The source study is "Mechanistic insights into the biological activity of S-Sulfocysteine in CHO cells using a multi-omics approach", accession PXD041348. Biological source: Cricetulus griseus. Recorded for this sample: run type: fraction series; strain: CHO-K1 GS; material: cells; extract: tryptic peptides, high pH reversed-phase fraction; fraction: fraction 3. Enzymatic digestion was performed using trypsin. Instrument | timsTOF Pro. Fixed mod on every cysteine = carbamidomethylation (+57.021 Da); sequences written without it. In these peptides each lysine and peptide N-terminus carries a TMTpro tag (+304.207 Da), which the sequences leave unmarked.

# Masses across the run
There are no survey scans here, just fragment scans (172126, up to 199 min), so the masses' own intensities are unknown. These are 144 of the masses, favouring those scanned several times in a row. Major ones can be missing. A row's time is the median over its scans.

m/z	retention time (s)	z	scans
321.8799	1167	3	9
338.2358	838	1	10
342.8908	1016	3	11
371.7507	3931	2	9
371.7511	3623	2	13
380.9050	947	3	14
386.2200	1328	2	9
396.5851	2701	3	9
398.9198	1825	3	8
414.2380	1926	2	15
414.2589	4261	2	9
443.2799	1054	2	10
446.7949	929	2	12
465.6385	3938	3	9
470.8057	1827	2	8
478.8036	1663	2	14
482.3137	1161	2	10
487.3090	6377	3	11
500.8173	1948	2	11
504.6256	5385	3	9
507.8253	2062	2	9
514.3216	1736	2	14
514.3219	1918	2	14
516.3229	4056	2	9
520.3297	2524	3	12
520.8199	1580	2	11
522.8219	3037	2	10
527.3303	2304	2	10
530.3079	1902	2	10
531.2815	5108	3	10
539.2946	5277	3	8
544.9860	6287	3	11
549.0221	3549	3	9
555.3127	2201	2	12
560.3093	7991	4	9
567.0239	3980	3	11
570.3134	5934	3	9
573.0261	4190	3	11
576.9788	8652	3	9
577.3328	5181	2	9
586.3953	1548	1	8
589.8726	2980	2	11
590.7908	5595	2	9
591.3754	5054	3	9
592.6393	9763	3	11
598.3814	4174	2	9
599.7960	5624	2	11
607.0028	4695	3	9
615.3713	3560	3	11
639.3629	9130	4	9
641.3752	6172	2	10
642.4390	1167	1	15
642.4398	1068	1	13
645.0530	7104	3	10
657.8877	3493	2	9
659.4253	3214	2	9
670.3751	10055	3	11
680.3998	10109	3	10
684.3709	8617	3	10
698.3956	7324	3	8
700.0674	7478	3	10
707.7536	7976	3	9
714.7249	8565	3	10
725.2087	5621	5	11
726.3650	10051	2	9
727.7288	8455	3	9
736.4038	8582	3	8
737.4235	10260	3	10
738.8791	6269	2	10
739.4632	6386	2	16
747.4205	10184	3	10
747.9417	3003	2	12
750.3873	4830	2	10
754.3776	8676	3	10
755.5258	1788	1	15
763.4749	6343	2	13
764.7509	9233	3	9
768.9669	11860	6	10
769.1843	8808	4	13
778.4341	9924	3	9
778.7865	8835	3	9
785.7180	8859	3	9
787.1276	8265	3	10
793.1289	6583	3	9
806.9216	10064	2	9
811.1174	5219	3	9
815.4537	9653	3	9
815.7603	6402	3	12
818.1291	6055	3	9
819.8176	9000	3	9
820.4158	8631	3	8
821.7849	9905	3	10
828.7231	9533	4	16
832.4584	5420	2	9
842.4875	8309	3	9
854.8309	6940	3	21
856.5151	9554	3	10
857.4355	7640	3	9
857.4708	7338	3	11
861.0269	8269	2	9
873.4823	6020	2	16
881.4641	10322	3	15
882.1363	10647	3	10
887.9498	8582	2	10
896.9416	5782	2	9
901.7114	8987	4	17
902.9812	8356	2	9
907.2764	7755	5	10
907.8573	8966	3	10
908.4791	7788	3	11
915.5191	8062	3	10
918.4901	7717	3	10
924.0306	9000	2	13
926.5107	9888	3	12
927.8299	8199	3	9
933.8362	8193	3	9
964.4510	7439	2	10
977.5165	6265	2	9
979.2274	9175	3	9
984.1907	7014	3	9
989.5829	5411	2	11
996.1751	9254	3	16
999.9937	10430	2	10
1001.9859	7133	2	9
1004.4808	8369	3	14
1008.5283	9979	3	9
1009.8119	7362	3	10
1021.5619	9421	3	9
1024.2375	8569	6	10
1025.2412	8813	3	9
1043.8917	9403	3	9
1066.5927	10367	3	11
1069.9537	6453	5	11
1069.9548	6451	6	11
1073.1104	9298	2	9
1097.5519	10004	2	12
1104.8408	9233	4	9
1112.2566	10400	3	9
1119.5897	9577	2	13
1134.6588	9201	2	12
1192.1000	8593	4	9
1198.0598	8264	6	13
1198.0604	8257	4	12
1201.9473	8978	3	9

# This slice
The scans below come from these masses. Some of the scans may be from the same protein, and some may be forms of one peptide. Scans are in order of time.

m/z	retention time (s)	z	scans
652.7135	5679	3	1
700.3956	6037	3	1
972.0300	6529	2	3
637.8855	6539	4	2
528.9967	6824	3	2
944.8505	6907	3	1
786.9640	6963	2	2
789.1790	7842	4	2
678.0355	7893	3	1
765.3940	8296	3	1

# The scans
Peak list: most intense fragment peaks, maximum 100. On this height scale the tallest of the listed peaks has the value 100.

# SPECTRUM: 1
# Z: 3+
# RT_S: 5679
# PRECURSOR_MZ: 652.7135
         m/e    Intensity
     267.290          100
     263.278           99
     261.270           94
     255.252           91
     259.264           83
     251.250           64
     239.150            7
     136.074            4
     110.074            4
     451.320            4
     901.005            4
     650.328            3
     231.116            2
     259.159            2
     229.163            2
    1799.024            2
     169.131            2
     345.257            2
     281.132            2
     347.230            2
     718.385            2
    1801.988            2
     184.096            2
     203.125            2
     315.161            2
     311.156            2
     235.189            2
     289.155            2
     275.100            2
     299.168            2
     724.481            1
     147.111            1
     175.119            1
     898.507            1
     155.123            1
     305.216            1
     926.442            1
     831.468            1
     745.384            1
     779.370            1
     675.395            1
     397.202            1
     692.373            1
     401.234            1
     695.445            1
What it could be:
#1 ETDEFFKK (confidence 0.60)
Source protein: Na(+)/H(+) exchange regulatory cofactor NHE-RF (Slc9a3r1, G3GTH2), if the peptide is right
Fragment assignments: tag ion (305.216) | y1 (451.320) | b3 (650.328) | b4 (779.370) | b5 (926.442)

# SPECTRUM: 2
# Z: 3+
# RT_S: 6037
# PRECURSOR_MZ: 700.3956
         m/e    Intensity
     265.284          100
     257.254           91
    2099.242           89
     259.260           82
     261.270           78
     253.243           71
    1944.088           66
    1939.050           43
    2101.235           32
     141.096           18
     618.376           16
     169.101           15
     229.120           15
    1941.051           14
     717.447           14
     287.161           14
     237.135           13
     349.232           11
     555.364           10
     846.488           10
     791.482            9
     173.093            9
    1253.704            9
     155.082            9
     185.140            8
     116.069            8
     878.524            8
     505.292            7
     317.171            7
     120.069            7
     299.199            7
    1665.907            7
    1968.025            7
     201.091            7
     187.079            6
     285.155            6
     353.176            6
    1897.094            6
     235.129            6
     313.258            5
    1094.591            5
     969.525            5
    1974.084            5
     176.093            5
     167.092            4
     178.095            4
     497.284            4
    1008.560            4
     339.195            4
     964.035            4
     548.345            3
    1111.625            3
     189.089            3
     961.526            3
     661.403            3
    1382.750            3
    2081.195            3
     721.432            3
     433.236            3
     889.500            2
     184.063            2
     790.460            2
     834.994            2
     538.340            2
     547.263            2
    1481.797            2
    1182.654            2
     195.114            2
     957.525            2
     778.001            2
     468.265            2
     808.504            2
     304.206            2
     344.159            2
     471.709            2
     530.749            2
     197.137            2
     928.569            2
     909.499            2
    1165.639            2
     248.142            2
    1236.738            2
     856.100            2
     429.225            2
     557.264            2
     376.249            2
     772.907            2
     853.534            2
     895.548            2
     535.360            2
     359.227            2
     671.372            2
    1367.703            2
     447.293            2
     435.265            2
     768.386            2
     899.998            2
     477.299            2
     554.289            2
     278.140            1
What it could be:
#1 EALVEAASESPRPALVR (confidence 0.90)
Source protein: Na(+)/H(+) exchange regulatory cofactor NHE-RF (Slc9a3r1, G3GTH2)
Fragment assignments: a2 (477.299) | b2 (505.292) | y5-NH3 (538.340) | y5 (555.364) | b3 (618.376) | b4 (717.447) | b12^2 (772.907) | y7-NH3 (791.482) | y7 (808.504) | b5 (846.488) | y8-NH3 (878.524) | y8 (895.548) | y10-NH3 (1094.591) | y10 (1111.625) | y11-NH3 (1165.639) | y11 (1182.654) | y12 (1253.704) | y13 (1382.750) | y14 (1481.797) | y16 (1665.907)

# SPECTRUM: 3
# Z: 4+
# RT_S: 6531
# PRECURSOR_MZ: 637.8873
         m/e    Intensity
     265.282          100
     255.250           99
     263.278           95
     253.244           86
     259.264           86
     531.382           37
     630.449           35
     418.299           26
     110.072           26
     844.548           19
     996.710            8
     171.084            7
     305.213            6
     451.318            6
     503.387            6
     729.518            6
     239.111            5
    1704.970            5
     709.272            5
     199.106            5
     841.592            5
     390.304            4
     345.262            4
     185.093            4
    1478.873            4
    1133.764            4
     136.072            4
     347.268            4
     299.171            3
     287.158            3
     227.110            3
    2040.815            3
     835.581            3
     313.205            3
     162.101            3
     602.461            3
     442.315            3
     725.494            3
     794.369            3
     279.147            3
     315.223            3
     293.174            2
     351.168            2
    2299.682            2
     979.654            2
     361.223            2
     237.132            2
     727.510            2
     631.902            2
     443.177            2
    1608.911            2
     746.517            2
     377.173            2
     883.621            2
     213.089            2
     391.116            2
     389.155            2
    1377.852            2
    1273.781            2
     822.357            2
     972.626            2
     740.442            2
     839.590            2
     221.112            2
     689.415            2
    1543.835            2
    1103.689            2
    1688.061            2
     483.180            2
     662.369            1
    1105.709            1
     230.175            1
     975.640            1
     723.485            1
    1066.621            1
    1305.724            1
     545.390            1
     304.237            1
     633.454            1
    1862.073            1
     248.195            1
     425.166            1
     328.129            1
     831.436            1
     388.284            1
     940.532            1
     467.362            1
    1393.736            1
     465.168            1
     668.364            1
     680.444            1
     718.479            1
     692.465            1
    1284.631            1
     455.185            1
What it could be:
#1 LLVVDPETDEHLKK (confidence 0.99)
Source protein: Na(+)/H(+) exchange regulatory cofactor NHE-RF (Slc9a3r1, G3GTH2)
Fragment assignments: imm H (110.072) | tag ion (305.213) | a1 (390.304) | b1 (418.299) | y2^2 (442.315) | int. DPET (443.177) | y1 (451.318) | int. TDEH (483.180) | a2 (503.387) | b2 (531.382) | a3 (602.461) | b3 (630.449) | y5^2 (631.902) | y6^2 (689.415) | b4 (729.518) | b5 (844.548) | y2 (883.621) | y3 (996.710) | y4 (1133.764) | y6 (1377.852) | y7 (1478.873) | y9 (1704.970)

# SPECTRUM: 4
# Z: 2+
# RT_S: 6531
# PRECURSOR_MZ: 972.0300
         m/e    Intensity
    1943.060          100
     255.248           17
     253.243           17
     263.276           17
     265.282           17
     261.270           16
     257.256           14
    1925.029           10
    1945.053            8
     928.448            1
What it could be:
#1 IVEVNGVCMEGK (confidence 0.60)
Source protein: Na(+)/H(+) exchange regulatory cofactor NHE-RF (Slc9a3r1, G3GTH2), if the peptide is right
Fragment assignments: y5 (928.448) | prec (1943.060)

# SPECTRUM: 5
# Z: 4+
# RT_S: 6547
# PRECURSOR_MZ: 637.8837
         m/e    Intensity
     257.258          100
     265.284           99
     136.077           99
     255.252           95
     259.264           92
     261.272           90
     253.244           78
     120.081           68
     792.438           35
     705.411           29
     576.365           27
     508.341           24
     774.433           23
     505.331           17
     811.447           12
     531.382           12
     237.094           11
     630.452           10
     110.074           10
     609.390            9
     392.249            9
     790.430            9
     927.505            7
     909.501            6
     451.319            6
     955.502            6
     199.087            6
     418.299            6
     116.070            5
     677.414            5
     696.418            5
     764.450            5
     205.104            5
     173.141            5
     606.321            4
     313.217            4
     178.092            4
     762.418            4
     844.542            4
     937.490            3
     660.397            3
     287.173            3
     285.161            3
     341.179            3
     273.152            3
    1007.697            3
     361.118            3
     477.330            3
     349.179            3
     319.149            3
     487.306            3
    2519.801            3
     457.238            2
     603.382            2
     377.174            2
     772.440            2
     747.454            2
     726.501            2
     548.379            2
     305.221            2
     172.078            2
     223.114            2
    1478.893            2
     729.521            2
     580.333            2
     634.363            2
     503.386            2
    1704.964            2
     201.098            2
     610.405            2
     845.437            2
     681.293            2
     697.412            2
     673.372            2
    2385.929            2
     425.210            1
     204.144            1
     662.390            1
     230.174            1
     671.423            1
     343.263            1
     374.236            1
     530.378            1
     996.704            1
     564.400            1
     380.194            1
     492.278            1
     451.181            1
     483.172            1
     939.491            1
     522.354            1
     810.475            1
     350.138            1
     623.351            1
Same precursor as scan 3 and at about the same time. Recurring here: that scan's b2, b3, b4, b5, y1, y3, y7 and y9.
What it could be:
#1 LLVVDPETDEHLKK (confidence 0.90)
Source protein: Na(+)/H(+) exchange regulatory cofactor NHE-RF (Slc9a3r1, G3GTH2)
Fragment assignments: imm H (110.074) | b1 (418.299) | y1 (451.319) | a2 (503.386) | b2 (531.382) | b3 (630.452) | y12^3 (673.372) | b4 (729.521) | b5 (844.542) | y3 (996.704) | y7 (1478.893) | y9 (1704.964)
Likely interfering peptide: SLAESYFDSTGK, 3+, precursor 638.34. Ions: b2 (505.331) | y2 (508.341) | b3 (576.365) | y3 (609.390) | y4 (696.418) | b4 (705.411) | b5 (792.438) | y5 (811.447) | b6 (955.502)

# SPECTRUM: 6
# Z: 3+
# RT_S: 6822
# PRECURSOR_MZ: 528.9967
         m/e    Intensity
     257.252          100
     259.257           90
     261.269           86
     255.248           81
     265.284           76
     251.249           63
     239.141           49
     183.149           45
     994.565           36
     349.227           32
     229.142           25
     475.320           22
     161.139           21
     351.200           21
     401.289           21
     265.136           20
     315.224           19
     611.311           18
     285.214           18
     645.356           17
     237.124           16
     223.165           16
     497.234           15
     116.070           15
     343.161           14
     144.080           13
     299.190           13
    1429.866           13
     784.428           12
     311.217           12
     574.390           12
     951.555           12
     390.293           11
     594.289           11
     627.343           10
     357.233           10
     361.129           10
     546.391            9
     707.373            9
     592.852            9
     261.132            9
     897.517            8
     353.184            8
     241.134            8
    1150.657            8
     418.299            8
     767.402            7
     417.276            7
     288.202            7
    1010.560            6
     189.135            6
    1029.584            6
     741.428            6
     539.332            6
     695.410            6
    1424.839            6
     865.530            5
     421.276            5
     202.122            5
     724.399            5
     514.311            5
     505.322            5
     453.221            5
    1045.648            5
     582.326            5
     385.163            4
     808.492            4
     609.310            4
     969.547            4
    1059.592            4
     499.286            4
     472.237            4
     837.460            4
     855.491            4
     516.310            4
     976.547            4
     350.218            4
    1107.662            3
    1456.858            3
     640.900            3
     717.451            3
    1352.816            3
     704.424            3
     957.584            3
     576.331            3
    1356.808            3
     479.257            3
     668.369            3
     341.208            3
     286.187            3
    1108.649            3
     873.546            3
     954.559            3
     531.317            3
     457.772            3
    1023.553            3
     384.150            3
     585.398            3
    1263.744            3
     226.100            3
What it could be:
#1 LGVPIREDLLR (confidence 0.90)
Source protein: Na(+)/H(+) exchange regulatory cofactor NHE-RF (Slc9a3r1, G3GTH2)
Fragment assignments: y2 (288.202) | y3 (401.289) | b1 (418.299) | y7^2 (457.772) | b2 (475.320) | y4-NH3 (499.286) | y4 (516.310) | a3 (546.391) | b3 (574.390) | b8^2 (592.852) | y5-H2O (627.343) | y5 (645.356) | y6-NH3 (784.428) | y7-NH3 (897.517) | y8-NH3 (994.565) | y10-NH3 (1150.657)

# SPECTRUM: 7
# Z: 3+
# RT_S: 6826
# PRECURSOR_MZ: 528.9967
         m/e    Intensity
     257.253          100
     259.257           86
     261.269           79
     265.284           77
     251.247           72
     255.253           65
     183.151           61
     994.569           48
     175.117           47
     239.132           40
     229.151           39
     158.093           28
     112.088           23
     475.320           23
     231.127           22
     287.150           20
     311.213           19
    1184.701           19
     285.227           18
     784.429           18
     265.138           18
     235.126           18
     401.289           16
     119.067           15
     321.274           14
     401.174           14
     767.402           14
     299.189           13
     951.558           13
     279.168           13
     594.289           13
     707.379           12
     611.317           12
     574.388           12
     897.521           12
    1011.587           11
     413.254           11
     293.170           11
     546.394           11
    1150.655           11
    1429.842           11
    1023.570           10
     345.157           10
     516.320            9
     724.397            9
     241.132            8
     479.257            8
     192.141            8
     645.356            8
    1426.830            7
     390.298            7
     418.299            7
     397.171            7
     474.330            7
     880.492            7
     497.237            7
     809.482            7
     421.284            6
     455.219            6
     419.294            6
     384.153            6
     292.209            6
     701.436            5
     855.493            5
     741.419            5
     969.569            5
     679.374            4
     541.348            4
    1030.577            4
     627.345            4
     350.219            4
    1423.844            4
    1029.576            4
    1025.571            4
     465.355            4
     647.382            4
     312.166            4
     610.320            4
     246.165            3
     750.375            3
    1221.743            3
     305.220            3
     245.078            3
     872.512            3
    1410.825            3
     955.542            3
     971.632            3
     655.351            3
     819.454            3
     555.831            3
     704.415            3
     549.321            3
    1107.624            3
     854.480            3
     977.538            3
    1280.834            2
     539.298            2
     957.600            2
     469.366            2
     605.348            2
Same precursor as scan 6 and at about the same time. The peaks in common include scan 6's b1, b2, b3, y3, y4 and y5.
What it could be:
#1 LGVPIREDLLR (confidence 0.99)
Source protein: Na(+)/H(+) exchange regulatory cofactor NHE-RF (Slc9a3r1, G3GTH2)
Fragment assignments: imm R-NH3 (112.088) | y1-NH3 (158.093) | y1 (175.117) | a1 (390.298) | y3 (401.289) | b1 (418.299) | b2 (475.320) | y4 (516.320) | a3 (546.394) | y9^2 (555.831) | b3 (574.388) | y5-H2O (627.345) | y5 (645.356) | y6-NH3 (784.429) | y7-NH3 (897.521) | y8-NH3 (994.569) | y8 (1011.587) | y10-NH3 (1150.655) | b8 (1184.701)

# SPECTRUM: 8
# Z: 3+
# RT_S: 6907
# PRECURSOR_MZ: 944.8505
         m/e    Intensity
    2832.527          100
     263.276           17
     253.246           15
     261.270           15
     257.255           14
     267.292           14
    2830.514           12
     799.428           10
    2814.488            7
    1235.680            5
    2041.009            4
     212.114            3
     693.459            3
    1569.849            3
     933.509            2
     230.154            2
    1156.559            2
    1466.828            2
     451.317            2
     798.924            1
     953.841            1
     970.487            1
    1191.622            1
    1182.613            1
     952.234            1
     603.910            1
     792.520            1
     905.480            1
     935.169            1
What it could be:
#1 KDENSINGMPNMTVELK (confidence 0.90)
Source protein: Glycogen debranching enzyme (Agl, A0A9J7F591)
Fragment assignments: y1 (451.317) | y3 (693.459) | y4 (792.520) | b9^2 (799.428) | b12^2 (970.487) | b16-H2O^2 (1182.613) | b16^2 (1191.622) | y8 (1235.680) | b8 (1466.828) | b13 (2041.009) | prec (2832.527)

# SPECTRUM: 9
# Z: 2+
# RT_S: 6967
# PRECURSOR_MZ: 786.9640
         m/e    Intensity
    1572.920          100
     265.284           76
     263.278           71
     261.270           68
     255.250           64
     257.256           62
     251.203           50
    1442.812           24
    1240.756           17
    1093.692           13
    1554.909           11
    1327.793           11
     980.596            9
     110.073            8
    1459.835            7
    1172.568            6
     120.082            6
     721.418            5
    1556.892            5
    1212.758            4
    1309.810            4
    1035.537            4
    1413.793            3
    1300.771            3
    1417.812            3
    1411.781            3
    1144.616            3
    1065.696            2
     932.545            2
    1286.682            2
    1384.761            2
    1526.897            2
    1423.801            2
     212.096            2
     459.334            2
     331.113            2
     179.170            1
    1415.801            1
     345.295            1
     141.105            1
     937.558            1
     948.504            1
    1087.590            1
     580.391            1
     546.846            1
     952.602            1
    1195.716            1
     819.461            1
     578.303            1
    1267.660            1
What it could be:
#1 KNELFSNL (confidence 0.90)
Source protein: Na(+)/H(+) exchange regulatory cofactor NHE-RF (Slc9a3r1, G3GTH2)
Fragment assignments: imm F (120.082) | b7^2 (721.418) | a3 (952.602) | b3 (980.596) | a4 (1065.696) | b4 (1093.692) | a5 (1212.758) | b5 (1240.756) | b6 (1327.793) | b7-H2O (1423.801) | prec (1572.920)

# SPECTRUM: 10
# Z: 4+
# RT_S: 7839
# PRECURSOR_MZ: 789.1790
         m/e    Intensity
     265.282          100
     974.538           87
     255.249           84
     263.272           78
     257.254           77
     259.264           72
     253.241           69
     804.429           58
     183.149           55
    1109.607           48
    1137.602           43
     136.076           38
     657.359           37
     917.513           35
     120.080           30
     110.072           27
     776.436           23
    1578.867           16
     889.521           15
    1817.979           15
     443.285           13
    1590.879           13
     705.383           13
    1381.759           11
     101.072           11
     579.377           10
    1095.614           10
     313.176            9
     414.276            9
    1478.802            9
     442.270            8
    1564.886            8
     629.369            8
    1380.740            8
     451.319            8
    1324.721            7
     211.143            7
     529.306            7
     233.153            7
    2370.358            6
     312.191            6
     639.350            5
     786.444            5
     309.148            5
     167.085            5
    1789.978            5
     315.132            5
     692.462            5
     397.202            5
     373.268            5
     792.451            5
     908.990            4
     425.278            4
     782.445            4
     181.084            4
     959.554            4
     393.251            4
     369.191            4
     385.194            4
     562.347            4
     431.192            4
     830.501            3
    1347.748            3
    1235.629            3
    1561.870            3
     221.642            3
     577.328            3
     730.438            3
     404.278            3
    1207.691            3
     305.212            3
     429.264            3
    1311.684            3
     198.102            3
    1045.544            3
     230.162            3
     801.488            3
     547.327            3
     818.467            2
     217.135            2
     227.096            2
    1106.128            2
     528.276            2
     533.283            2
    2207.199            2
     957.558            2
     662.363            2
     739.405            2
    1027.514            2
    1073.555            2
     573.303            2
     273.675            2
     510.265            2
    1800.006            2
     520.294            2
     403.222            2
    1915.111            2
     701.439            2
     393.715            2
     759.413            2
What it could be:
#1 VIPSQEHLDGPLPEPFTNGEIQK (confidence 0.90)
Source protein: Na(+)/H(+) exchange regulatory cofactor NHE-RF (Slc9a3r1, G3GTH2)
Fragment assignments: imm Q (101.072) | imm H (110.072) | imm F (120.080) | tag ion (305.212) | b1 (404.278) | y1 (451.319) | y2-NH3 (562.347) | y2 (579.377) | b9^2 (662.363) | y3 (692.462) | b11^2 (739.405) | b14^2 (908.990) | b7 (1095.614) | b10 (1380.740) | b12 (1590.879)

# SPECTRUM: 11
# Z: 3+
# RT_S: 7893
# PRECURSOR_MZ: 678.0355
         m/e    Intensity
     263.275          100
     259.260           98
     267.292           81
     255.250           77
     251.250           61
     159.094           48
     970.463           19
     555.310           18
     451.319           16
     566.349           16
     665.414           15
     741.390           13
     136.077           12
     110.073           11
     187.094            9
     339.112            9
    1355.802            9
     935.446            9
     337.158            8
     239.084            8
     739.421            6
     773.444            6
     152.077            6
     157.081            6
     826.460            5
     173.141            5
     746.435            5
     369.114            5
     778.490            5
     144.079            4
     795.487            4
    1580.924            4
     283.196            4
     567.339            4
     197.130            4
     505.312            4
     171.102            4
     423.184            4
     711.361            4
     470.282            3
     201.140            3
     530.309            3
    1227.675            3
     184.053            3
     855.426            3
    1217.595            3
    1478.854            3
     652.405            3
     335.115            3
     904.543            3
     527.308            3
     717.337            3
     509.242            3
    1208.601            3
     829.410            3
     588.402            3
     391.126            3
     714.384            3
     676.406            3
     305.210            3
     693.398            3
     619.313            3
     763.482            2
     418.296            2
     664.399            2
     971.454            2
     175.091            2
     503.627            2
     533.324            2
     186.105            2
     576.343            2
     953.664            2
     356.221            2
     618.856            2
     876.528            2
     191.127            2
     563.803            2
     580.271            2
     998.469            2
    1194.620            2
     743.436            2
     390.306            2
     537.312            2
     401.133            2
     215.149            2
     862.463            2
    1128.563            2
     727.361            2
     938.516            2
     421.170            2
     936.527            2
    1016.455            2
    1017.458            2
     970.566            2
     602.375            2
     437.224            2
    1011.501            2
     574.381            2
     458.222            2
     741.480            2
What it could be:
#1 YSWNDVGQLVDK (confidence 0.99)
Source protein: Glycogen debranching enzyme (Agl, A0A9J7F591)
Fragment assignments: imm Y (136.077) | imm W (159.094) | y1 (451.319) | a2 (527.308) | b2 (555.310) | y2 (566.349) | y3 (665.414) | b3 (741.390) | y4 (778.490) | b4 (855.426) | b5 (970.463)

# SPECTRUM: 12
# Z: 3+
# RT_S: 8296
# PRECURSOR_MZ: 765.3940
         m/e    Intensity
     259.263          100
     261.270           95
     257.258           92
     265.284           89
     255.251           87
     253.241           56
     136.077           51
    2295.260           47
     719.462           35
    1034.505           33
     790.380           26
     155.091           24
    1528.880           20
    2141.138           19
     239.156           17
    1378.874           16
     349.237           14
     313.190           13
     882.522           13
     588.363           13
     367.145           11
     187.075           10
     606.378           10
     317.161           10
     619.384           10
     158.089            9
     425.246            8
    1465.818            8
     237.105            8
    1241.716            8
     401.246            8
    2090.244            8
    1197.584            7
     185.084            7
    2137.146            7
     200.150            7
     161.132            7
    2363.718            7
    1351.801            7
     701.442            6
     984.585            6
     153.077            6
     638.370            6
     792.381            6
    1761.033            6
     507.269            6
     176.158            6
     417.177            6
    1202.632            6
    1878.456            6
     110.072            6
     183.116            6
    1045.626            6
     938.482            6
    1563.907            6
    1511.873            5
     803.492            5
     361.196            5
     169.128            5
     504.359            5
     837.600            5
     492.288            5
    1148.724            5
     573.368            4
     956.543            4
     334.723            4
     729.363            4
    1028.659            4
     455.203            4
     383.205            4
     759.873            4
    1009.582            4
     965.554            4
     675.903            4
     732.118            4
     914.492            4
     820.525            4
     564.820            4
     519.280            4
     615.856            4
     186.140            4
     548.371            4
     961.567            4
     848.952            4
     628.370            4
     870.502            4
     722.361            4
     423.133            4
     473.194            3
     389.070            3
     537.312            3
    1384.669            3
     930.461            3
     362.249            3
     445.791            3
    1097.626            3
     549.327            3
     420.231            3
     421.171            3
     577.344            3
What it could be:
#1 TVTLYTNYPFPGEAFNR (confidence 0.90)
Source protein: Glycogen debranching enzyme (Agl, A0A9J7F591)
Fragment assignments: imm Y (136.077) | y4 (507.269) | b3-H2O (588.363) | b3 (606.378) | b4-H2O (701.442) | b4 (719.462) | y7 (790.380) | b5 (882.522) | b6-H2O (965.554) | y9 (1034.505) | b7 (1097.626) | y10 (1197.584)

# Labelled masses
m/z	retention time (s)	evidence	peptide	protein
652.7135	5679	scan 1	ETDEFFKK (uncertain)	Slc9a3r1, if the peptide is right
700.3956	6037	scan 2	EALVEAASESPRPALVR	Slc9a3r1
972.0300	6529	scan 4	IVEVNGVCMEGK (uncertain)	Slc9a3r1, if the peptide is right
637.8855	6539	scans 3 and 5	LLVVDPETDEHLKK	Slc9a3r1
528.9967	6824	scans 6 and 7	LGVPIREDLLR	Slc9a3r1
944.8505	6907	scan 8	KDENSINGMPNMTVELK	Agl
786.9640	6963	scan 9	KNELFSNL	Slc9a3r1
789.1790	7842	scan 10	VIPSQEHLDGPLPEPFTNGEIQK	Slc9a3r1
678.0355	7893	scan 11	YSWNDVGQLVDK	Agl
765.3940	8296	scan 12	TVTLYTNYPFPGEAFNR	Agl

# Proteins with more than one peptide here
- Scans 2, 3, 5, 6, 7, 9 and 10: 5 peptides of Na(+)/H(+) exchange regulatory cofactor NHE-RF (Slc9a3r1, G3GTH2). These scans cover residues 88-112, 239-261, 266-282 and 347-354 of its 354 residues. Scans 1 and 4 may belong here too.
- Scans 8, 11 and 12: 3 peptides of Glycogen debranching enzyme (Agl, A0A9J7F591). These scans cover residues 43-59, 192-203 and 791-807 of its 1532 residues.